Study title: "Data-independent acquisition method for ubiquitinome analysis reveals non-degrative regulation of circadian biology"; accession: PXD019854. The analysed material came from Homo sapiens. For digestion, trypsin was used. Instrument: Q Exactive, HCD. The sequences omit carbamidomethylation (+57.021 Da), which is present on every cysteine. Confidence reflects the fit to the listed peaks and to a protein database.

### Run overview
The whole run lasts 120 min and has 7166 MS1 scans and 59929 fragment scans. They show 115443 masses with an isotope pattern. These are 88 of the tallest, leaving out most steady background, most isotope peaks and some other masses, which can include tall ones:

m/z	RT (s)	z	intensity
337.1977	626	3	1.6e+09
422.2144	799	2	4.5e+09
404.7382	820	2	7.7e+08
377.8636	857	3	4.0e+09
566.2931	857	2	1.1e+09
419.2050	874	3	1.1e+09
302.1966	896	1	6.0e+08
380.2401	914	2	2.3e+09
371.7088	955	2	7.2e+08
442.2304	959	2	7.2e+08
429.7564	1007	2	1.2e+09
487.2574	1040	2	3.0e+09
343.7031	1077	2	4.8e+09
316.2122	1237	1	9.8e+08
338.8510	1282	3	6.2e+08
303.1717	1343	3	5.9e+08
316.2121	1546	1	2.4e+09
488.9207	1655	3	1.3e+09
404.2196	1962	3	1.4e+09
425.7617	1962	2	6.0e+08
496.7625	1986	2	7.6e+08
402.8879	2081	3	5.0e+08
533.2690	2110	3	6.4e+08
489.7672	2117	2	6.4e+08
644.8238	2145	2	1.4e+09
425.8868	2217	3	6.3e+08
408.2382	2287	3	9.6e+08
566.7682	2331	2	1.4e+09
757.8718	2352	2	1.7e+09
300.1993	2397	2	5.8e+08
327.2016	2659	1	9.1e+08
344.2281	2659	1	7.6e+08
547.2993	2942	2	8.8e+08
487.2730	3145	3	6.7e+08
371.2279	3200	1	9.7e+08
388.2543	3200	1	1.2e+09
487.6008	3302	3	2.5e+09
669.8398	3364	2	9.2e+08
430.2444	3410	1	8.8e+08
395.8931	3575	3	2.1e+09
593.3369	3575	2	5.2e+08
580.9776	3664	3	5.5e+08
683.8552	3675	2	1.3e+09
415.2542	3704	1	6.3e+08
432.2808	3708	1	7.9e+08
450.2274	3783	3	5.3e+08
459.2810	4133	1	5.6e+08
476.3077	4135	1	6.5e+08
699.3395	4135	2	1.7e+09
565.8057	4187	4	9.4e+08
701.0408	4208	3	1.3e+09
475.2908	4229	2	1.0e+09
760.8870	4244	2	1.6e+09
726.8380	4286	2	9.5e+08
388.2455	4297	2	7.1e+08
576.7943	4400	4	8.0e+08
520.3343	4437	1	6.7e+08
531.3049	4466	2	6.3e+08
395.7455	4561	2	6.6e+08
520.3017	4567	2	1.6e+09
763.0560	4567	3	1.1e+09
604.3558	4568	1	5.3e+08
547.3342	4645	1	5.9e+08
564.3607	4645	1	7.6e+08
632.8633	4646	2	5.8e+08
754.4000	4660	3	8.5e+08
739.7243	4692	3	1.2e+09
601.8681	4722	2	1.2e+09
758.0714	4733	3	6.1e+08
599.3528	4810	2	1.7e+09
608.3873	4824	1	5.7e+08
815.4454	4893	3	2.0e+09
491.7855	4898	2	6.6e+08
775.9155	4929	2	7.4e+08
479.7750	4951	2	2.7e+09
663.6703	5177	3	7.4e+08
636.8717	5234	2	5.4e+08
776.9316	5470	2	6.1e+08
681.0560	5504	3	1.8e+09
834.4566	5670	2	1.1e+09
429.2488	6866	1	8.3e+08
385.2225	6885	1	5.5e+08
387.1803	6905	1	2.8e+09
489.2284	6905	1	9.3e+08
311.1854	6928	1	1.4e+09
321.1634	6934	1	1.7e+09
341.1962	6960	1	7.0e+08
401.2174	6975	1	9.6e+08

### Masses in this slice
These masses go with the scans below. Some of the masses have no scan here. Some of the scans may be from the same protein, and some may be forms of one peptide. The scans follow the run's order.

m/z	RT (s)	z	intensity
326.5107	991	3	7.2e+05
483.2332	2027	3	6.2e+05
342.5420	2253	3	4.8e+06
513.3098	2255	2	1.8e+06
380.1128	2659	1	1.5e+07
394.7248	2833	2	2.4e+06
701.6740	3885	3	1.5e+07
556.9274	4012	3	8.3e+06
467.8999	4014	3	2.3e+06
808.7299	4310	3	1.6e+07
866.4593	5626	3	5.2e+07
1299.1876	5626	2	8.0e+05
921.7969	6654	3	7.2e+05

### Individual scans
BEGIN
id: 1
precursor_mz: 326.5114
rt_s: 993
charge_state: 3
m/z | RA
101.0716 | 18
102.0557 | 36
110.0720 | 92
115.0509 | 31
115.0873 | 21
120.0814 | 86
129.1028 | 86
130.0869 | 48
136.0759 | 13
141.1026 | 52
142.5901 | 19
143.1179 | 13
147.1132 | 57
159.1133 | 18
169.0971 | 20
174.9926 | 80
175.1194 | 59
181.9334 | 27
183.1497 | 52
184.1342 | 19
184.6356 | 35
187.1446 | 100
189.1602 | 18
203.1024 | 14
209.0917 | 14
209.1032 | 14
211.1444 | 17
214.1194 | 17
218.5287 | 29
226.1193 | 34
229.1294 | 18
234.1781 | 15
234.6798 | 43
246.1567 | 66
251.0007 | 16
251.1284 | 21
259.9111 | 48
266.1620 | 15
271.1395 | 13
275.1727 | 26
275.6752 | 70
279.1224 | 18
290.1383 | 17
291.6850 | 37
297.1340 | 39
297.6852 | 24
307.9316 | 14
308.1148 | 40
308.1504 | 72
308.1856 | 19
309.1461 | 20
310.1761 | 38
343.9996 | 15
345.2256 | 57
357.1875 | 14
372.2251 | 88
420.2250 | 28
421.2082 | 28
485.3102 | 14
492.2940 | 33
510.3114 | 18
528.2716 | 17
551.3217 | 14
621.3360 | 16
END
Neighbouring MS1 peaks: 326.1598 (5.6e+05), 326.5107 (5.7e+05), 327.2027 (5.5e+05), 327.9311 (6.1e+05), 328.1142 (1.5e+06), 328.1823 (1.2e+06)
Interpreted peaks: 175.12 -> y(1) +R, 246.16 -> y(2) +A, 345.23 -> y(3) +V, 492.29 -> y(4) +F, 621.34 -> y(5) +E, 357.19 -> b(2) +NK[GG], 229.13 -> y(2)-NH3, 308.15 -> b(4)-H2O 2+, 102.06 -> imm. E, 120.08 -> imm. F
Putative peptide: NK[GG]EFVAR
Confidence in the match: 0.99
From: DNA-dependent protein kinase catalytic subunit (PRKDC, P78527)

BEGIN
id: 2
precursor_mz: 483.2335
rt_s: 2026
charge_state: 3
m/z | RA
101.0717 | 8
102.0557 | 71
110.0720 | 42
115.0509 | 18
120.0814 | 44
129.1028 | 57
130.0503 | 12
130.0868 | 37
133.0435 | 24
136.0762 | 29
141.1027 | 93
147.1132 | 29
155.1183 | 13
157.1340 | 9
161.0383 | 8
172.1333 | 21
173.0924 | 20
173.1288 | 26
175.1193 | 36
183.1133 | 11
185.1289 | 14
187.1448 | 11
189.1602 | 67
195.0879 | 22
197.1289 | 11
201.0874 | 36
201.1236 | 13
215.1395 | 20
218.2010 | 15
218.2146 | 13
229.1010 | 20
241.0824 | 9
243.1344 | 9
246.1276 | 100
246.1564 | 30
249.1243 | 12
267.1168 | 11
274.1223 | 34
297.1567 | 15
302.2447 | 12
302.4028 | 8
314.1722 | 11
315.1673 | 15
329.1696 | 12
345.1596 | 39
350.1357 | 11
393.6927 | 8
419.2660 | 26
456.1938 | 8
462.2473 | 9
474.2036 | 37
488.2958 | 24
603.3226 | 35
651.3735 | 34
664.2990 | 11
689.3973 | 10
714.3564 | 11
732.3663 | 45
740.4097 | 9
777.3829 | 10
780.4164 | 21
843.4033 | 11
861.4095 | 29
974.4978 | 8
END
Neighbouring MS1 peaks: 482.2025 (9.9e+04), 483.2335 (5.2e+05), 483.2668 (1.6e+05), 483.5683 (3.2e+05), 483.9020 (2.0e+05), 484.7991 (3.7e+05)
Interpreted peaks: 175.12 -> y(1) +R, 246.16 -> y(2) +A, 488.30 -> y(3) +K[GG], 603.32 -> y(4) +D, 732.37 -> y(5) +E, 861.41 -> y(6) +E, 974.50 -> y(7) +I, 274.12 -> b(2) +CL, 345.16 -> b(3) +A, 474.20 -> b(4) +E, 714.36 -> y(5)-H2O, 843.40 -> y(6)-H2O, 456.19 -> b(4)-H2O, 133.04 -> a(1), 246.13 -> a(2), 314.17 -> int LAE, 102.06 -> imm. E
Putative peptide: CLAEIEEDK[GG]AR
Confidence in the match: 0.99
From: DNA-dependent protein kinase catalytic subunit (PRKDC, P78527)

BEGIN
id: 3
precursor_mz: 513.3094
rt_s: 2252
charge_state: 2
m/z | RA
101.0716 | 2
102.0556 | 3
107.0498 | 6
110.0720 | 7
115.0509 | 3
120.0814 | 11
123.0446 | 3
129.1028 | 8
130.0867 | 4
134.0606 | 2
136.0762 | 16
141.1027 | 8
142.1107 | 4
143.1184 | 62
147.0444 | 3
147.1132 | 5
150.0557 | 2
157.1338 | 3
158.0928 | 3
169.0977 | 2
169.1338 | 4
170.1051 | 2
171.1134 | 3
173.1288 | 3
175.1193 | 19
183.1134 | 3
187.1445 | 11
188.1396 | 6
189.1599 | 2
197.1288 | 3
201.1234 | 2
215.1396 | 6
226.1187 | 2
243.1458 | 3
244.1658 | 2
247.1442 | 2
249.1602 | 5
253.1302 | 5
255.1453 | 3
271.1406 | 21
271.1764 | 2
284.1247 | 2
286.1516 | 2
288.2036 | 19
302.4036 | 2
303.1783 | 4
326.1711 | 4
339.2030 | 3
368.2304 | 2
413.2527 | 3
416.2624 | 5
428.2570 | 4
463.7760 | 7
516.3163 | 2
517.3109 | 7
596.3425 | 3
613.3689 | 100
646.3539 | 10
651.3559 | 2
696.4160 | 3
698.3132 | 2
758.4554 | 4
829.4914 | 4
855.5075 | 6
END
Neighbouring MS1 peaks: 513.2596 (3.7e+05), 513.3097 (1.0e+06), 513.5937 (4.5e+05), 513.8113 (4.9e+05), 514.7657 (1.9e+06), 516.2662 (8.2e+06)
Interpreted peaks: 175.12 -> y(1) +R, 758.46 -> y(5), 829.49 -> y(6) +A, 463.78 -> y(7) 2+ +P, 197.13 -> b(2) +VP, 158.09 -> y(1)-NH3, 169.13 -> a(2)
Putative peptide: VPADLLK[GG]R
Confidence in the match: 0.85
Close rivals: VPADLK[GG]LR, 0.05
The peaks leave doubt about the order of one residue pair.
From: DNA-dependent protein kinase catalytic subunit (PRKDC, P78527)

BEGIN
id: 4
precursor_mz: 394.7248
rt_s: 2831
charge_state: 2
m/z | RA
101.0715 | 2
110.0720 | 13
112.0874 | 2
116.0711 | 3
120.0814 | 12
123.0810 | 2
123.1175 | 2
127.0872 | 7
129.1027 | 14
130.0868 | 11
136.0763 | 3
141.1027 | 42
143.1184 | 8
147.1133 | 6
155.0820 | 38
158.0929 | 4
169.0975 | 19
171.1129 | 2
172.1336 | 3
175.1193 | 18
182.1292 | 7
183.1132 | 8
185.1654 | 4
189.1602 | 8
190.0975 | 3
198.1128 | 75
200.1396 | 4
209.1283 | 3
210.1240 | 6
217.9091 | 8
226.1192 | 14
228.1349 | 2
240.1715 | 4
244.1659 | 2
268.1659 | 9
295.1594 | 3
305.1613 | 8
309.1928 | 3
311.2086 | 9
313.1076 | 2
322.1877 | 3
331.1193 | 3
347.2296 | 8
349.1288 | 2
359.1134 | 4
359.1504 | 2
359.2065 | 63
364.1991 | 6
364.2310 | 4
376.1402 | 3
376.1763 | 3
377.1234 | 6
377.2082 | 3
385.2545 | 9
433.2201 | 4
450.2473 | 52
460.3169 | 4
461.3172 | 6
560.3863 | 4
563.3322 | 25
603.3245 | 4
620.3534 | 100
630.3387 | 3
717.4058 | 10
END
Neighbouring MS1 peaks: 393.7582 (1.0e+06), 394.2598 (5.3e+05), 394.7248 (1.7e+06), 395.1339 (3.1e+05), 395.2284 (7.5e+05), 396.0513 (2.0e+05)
Interpreted peaks: 175.12 -> y(1) +R, 322.19 -> y(2) +F, 450.25 -> y(4) +GA, 563.33 -> y(5) +L, 620.35 -> y(6) +G, 717.41 -> y(7) +P, 359.21 -> y(7) 2+, 169.10 -> b(2) +AP, 226.12 -> b(3) +G, 158.09 -> y(1)-NH3, 305.16 -> y(2)-NH3, 433.22 -> y(4)-NH3, 603.32 -> y(6)-NH3, 141.10 -> a(2), 127.09 -> int PG-CO, 143.12 -> int GL-CO, 155.08 -> int PG, 171.11 -> int GL, 228.13 -> int GLG, 268.17 -> int PGL, 112.09 -> imm. R-NH3, 120.08 -> imm. F
Putative peptide: APGLGAFR
Confidence in the match: 0.95
From: DNA-dependent protein kinase catalytic subunit (PRKDC, P78527)

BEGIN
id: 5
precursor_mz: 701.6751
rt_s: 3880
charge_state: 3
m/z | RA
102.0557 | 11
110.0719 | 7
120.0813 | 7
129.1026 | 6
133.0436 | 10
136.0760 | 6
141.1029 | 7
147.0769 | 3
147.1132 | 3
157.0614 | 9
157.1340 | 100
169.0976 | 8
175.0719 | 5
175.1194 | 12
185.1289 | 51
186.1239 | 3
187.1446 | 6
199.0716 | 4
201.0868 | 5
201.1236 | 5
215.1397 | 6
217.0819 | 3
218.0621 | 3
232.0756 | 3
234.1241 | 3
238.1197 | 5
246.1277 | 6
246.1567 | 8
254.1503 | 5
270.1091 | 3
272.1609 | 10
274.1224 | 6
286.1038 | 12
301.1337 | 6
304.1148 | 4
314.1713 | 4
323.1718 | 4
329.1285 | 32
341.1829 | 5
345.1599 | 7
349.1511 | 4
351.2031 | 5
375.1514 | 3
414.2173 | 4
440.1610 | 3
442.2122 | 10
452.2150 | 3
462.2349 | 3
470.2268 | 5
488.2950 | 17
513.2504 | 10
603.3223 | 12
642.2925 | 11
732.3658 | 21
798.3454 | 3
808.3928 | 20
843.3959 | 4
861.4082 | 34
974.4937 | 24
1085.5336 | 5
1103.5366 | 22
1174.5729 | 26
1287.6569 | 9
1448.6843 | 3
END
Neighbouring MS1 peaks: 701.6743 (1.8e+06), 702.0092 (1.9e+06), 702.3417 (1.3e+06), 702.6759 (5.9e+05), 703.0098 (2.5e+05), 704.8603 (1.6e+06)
Against scan 2, the neutral mass is about 655.32 Da heavier. Recurring here: that scan's y(1), y(2), y(3), y(4), y(5), y(6) and y(7).
Interpreted peaks: 175.12 -> y(1) +R, 246.16 -> y(2) +A, 488.30 -> y(3) +K[GG], 603.32 -> y(4) +D, 732.37 -> y(5) +E, 861.41 -> y(6) +E, 974.49 -> y(7) +I, 1103.54 -> y(8) +E, 1174.57 -> y(9) +A, 1287.66 -> y(10) +L, 808.39 -> y(13) 2+ +PAC, 185.13 -> b(2) +AL, 272.16 -> b(3) +S, 843.40 -> y(6)-H2O, 1085.53 -> y(8)-H2O, 254.15 -> b(3)-H2O, 341.18 -> b(4)-H2O, 470.23 -> b(5)-H2O, 798.35 -> b(8)-H2O, 157.13 -> a(2), 141.10 -> int PA-CO, 147.08 -> int SS-CO, 157.06 -> int SS-H2O, 169.10 -> int PA, 175.07 -> int SS, 199.07 -> int SE-H2O, 201.09 -> int AE, 201.12 -> int LS, 217.08 -> int SE, 232.08 -> int AC, 246.13 -> int CL-CO, 274.12 -> int CL, 286.10 -> int SSE-H2O, 304.11 -> int SSE, 314.17 -> int LAE, 329.13 -> int PAC, 345.16 -> int ACL, 442.21 -> int PACL, 513.25 -> int PACLA, 642.29 -> int PACLAE, 102.06 -> imm. E, 133.04 -> imm. C(cam)
Putative peptide: ALSSEPACLAEIEEDK[GG]AR
Confidence in the match: 0.99
From: DNA-dependent protein kinase catalytic subunit (PRKDC, P78527)

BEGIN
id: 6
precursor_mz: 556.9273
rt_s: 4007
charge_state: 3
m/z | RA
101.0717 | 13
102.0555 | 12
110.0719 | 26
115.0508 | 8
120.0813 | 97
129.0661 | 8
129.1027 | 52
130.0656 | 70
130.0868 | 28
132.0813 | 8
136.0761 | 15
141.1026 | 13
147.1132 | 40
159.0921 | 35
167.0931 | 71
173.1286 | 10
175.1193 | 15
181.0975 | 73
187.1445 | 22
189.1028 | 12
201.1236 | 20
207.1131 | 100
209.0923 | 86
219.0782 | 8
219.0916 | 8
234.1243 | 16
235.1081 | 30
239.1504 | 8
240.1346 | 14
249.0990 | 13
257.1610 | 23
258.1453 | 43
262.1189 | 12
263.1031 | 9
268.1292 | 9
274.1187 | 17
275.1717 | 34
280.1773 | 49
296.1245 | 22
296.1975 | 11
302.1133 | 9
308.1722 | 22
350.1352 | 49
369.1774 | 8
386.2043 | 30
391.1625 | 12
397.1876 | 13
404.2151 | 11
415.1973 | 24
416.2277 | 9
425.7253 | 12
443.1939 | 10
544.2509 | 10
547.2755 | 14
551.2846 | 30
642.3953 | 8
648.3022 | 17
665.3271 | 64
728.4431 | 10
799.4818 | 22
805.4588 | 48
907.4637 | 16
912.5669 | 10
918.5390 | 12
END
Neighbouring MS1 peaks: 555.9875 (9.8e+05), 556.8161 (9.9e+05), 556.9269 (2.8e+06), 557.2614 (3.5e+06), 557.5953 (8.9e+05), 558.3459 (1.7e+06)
Interpreted peaks: 147.11 -> y(1) +K, 275.17 -> y(2) +Q, 404.22 -> y(3) +E, 551.28 -> y(4) +F, 665.33 -> y(5) +N, 907.46 -> y(6) +K[GG], 547.28 -> y(7) 2+ +W, 129.10 -> y(1)-H2O, 130.09 -> y(1)-NH3, 257.16 -> y(2)-H2O, 258.15 -> y(2)-NH3, 386.20 -> y(3)-H2O, 648.30 -> y(5)-NH3, 209.09 -> b(2)-H2O, 296.12 -> b(3)-H2O, 443.19 -> b(4)-H2O, 102.06 -> a(1), 350.14 -> int SFD, 391.16 -> int NFE, 544.25 -> int DWK[GG], 101.07 -> imm. Q, 120.08 -> imm. F, 159.09 -> imm. W
Putative peptide: EPSFDWK[GG]NFEQK
Confidence in the match: 0.99
From: DNA-dependent protein kinase catalytic subunit (PRKDC, P78527)

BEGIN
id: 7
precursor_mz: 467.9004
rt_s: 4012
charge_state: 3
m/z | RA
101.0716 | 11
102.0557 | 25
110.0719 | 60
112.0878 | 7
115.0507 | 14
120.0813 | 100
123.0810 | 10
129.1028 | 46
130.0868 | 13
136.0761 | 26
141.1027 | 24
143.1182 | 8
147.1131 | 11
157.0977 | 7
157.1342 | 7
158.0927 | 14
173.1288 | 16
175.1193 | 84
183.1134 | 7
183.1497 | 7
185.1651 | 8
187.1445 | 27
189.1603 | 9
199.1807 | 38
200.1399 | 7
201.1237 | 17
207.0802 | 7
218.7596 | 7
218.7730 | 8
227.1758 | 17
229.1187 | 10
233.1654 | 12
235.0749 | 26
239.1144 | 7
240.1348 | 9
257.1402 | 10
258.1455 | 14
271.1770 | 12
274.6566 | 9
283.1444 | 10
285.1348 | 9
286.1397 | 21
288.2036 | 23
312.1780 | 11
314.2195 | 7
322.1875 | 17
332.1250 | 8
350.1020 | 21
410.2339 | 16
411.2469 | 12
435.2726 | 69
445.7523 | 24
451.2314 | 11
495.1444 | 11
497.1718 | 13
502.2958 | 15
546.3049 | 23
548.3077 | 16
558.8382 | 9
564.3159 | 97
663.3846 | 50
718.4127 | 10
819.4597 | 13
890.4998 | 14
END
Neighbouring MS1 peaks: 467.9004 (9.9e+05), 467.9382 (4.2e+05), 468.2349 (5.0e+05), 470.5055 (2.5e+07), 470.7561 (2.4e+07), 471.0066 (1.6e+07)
Interpreted peaks: 175.12 -> y(1) +R, 288.20 -> y(2) +L, 435.27 -> y(3) +F, 564.32 -> y(4) +E, 663.38 -> y(5) +V, 235.07 -> b(2) +M[Oxidation]S, 350.10 -> b(3) +D, 497.17 -> b(4) +F, 158.09 -> y(1)-NH3, 271.18 -> y(2)-NH3, 546.30 -> y(4)-H2O, 207.08 -> a(2), 201.12 -> int VE-CO, 229.12 -> int VE, 102.06 -> imm. E, 112.09 -> imm. R-NH3, 120.08 -> imm. F
Putative peptide: M[Oxidation]SDFK[GG]VEFLR
Confidence in the match: 0.99
From: DNA-dependent protein kinase catalytic subunit (PRKDC, P78527)

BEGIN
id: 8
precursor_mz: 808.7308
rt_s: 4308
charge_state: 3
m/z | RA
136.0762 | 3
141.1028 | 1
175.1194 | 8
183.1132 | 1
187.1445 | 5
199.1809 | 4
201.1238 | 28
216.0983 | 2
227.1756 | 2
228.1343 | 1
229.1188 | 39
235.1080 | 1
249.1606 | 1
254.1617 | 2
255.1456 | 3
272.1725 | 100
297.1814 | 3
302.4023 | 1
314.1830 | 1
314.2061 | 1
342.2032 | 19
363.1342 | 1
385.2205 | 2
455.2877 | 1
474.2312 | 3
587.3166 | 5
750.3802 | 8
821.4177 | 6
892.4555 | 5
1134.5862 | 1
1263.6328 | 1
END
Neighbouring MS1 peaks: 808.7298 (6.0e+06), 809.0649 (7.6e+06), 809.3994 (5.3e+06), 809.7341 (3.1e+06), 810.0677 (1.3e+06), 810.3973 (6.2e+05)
Interpreted peaks: 175.12 -> y(1) +R, 272.17 -> y(2) +P, 474.23 -> y(4) +SD, 587.32 -> y(5) +L, 750.38 -> y(6) +Y, 821.42 -> y(7) +A, 892.46 -> y(8) +A, 1134.59 -> y(9) +K[GG], 1263.63 -> y(10) +E, 229.12 -> b(2) +DL, 342.20 -> b(3) +L, 455.29 -> b(4) +L, 254.16 -> y(2)-H2O, 255.15 -> y(2)-NH3, 201.12 -> a(2), 314.21 -> a(3), 199.18 -> int LL-CO, 216.10 -> int NT, 227.18 -> int LL, 228.13 -> int LN, 235.11 -> int AY, 314.18 -> int K[GG]A, 363.13 -> int NTM[Oxidation], 385.22 -> int K[GG]AA, 136.08 -> imm. Y
Putative peptide: DLLLNTM[Oxidation]SQEEK[GG]AAYLSDPR
Confidence in the match: 0.99
From: DNA-dependent protein kinase catalytic subunit (PRKDC, P78527)

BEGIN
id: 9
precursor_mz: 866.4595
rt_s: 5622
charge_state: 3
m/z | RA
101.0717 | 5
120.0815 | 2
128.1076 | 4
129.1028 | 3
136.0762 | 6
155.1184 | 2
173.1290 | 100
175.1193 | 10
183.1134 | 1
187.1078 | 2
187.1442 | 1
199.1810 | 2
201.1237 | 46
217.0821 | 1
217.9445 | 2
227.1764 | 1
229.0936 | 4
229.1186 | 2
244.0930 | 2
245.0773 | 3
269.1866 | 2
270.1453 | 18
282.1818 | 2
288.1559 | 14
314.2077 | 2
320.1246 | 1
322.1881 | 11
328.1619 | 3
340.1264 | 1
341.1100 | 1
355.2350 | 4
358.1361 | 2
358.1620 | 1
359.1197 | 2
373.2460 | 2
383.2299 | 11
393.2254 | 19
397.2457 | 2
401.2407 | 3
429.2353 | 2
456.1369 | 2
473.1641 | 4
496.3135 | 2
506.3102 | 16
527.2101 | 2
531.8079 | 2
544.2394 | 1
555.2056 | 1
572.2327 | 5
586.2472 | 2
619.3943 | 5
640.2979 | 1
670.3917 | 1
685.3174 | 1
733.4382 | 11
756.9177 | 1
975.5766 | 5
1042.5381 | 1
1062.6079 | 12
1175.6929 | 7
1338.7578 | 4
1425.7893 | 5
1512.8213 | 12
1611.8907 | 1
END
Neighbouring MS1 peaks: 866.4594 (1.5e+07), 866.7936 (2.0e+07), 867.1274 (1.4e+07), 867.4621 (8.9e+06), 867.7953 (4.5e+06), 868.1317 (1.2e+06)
Interpreted peaks: 175.12 -> y(1) +R, 322.19 -> y(2) +F, 393.23 -> y(3) +A, 506.31 -> y(4) +L, 619.39 -> y(5) +I, 733.44 -> y(6) +N, 975.58 -> y(7) +K[GG], 1062.61 -> y(8) +S, 531.81 -> y(8) 2+, 1175.69 -> y(9) +L, 1338.76 -> y(10) +Y, 1425.79 -> y(11) +S, 1512.82 -> y(12) +S, 756.92 -> y(12) 2+, 1611.89 -> y(13) +V, 201.12 -> b(2) +TV, 288.16 -> b(3) +S, 401.24 -> b(4) +L, 183.11 -> b(2)-H2O, 270.15 -> b(3)-H2O, 383.23 -> b(4)-H2O, 496.31 -> b(5)-H2O, 173.13 -> a(2), 373.25 -> a(4), 187.11 -> int VS, 199.18 -> int LL-CO, 217.08 -> int DE-CO, 227.18 -> int LL, 229.09 -> int NN, 229.12 -> int LD, 244.09 -> int EN, 245.08 -> int DE, 314.21 -> int SLL, 328.16 -> int NNV, 340.13 -> int ENN-H2O, 341.11 -> int DEN-H2O, 358.14 -> int ENN, 358.16 -> int LDE, 359.12 -> int DEN, 429.24 -> int SLLD, 473.16 -> int DENN, 120.08 -> imm. F, 136.08 -> imm. Y
Putative peptide: TVSLLDENNVSSYLSK[GG]NILAFR
Confidence in the match: 0.99
From: DNA-dependent protein kinase catalytic subunit (PRKDC, P78527)

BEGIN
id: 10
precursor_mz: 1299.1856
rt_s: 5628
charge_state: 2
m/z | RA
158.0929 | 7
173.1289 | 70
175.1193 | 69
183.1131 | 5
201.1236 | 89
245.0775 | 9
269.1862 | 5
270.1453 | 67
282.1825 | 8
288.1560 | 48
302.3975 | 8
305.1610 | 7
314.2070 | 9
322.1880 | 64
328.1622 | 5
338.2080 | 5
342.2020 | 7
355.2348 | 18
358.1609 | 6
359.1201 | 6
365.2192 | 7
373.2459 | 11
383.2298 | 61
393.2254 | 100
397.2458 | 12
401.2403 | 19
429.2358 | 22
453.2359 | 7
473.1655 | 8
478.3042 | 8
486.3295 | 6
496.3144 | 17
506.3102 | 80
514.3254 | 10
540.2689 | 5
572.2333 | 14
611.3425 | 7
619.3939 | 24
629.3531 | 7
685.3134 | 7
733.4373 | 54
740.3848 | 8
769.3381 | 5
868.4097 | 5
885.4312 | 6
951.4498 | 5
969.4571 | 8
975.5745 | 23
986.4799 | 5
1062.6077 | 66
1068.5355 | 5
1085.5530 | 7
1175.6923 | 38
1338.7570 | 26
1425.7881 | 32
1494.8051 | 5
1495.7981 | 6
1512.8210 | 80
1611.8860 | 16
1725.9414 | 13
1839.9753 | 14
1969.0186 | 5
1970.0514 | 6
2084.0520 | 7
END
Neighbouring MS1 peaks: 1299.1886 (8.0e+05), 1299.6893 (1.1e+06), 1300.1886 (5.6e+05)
The same neutral mass as scan 9, in a different charge state and at about the same time. Recurring here: that scan's y(6), y(7), y(8), y(9), y(10), y(11), y(12) and y(13).
Interpreted peaks: 175.12 -> y(1) +R, 322.19 -> y(2) +F, 393.23 -> y(3) +A, 506.31 -> y(4) +L, 619.39 -> y(5) +I, 733.44 -> y(6) +N, 975.57 -> y(7) +K[GG], 1062.61 -> y(8) +S, 1175.69 -> y(9) +L, 1338.76 -> y(10) +Y, 1425.79 -> y(11) +S, 1512.82 -> y(12) +S, 1611.89 -> y(13) +V, 1725.94 -> y(14) +N, 1839.98 -> y(15) +N, 1969.02 -> y(16) +E, 2084.05 -> y(17) +D, 201.12 -> b(2) +TV, 288.16 -> b(3) +S, 401.24 -> b(4) +L, 514.33 -> b(5) +L, 629.35 -> b(6) +D, 986.48 -> b(9) +ENN, 1085.55 -> b(10) +V, 158.09 -> y(1)-NH3, 305.16 -> y(2)-NH3, 1494.81 -> y(12)-H2O, 1495.80 -> y(12)-NH3, 183.11 -> b(2)-H2O, 270.15 -> b(3)-H2O, 383.23 -> b(4)-H2O, 496.31 -> b(5)-H2O, 611.34 -> b(6)-H2O, 740.38 -> b(7)-H2O, 969.46 -> b(9)-NH3, 173.13 -> a(2), 373.25 -> a(4), 486.33 -> a(5), 245.08 -> int DE, 314.21 -> int SLL, 328.16 -> int NNV, 342.20 -> int LLD, 358.16 -> int LDE, 359.12 -> int DEN, 429.24 -> int SLLD, 473.17 -> int DENN
Putative peptide: TVSLLDENNVSSYLSK[GG]NILAFR
Confidence in the match: 0.99
From: DNA-dependent protein kinase catalytic subunit (PRKDC, P78527)

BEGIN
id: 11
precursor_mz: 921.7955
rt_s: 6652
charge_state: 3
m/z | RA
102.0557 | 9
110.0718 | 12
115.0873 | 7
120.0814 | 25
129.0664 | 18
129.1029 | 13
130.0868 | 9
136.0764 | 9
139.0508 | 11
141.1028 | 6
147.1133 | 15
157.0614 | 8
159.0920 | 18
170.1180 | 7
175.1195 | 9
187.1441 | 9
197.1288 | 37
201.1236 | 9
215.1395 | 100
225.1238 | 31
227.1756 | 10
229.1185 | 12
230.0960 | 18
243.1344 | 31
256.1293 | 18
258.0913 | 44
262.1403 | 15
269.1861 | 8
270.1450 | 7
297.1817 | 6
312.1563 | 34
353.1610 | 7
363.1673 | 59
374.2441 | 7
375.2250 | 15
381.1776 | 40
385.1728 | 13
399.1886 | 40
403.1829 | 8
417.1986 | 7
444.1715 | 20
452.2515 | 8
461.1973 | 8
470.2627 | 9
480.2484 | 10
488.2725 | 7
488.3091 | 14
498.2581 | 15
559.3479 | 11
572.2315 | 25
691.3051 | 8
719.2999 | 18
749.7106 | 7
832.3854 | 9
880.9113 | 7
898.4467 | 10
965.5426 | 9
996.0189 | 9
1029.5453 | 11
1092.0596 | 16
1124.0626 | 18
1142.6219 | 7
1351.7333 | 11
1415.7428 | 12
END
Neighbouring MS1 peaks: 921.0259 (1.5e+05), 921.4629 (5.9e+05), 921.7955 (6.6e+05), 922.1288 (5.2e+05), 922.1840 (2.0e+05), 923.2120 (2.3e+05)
Interpreted peaks: 147.11 -> y(1) +K, 262.14 -> y(2) +D, 375.23 -> y(3) +L, 488.31 -> y(4) +L, 559.35 -> y(5) +A, 1029.55 -> y(9), 1142.62 -> y(10) +I, 1415.74 -> y(12) +SW, 1124.06 -> y(18) 2+, 243.13 -> b(2) +EI, 417.20 -> b(4) +SS, 129.10 -> y(1)-H2O, 130.09 -> y(1)-NH3, 965.54 -> y(9)-CH4SO, 1351.73 -> y(12)-CH4SO, 1092.06 -> y(18)-CH4SO 2+, 225.12 -> b(2)-H2O, 312.16 -> b(3)-H2O, 399.19 -> b(4)-H2O, 498.26 -> b(5)-H2O, 102.06 -> a(1), 215.14 -> a(2), 197.13 -> int VP, 201.12 -> int IS, 227.18 -> int LL, 229.12 -> int LD, 230.10 -> int PC-CO, 258.09 -> int PC, 444.17 -> int PCW, 572.23 -> int PCWQ, 719.30 -> int PCWQF, 832.39 -> int PCWQFI, 110.07 -> imm. H, 120.08 -> imm. F, 159.09 -> imm. W
Putative peptide: EISSVPCWQFISWISHM[Oxidation]VALLDK with an M+1 precursor
Confidence in the match: 0.95
From: DNA-dependent protein kinase catalytic subunit (PRKDC, P78527)

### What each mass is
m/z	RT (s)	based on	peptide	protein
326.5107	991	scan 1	NK[GG]EFVAR	PRKDC
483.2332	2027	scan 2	CLAEIEEDK[GG]AR	PRKDC
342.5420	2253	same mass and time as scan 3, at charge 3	VPADLLK[GG]R	PRKDC
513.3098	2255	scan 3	VPADLLK[GG]R	PRKDC
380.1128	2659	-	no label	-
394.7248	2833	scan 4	APGLGAFR	PRKDC
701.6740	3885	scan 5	ALSSEPACLAEIEEDK[GG]AR	PRKDC
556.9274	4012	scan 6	EPSFDWK[GG]NFEQK	PRKDC
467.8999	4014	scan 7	M[Oxidation]SDFK[GG]VEFLR	PRKDC
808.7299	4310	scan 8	DLLLNTM[Oxidation]SQEEK[GG]AAYLSDPR	PRKDC
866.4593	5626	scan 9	TVSLLDENNVSSYLSK[GG]NILAFR	PRKDC
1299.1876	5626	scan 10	TVSLLDENNVSSYLSK[GG]NILAFR	PRKDC
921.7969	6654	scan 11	EISSVPCWQFISWISHM[Oxidation]VALLDK with an M+1 precursor	PRKDC

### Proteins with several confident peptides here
- Scans 1, 2, 3, 4, 5, 6, 7, 8, 9, 10 and 11: 10 peptides of DNA-dependent protein kinase catalytic subunit (PRKDC, P78527). These scans cover residues 3303-3324, 3340-3357, 3486-3508, 3551-3557, 3622-3629, 3687-3696, 3814-3833, 3878-3885 and 4008-4019 of its 4128 residues.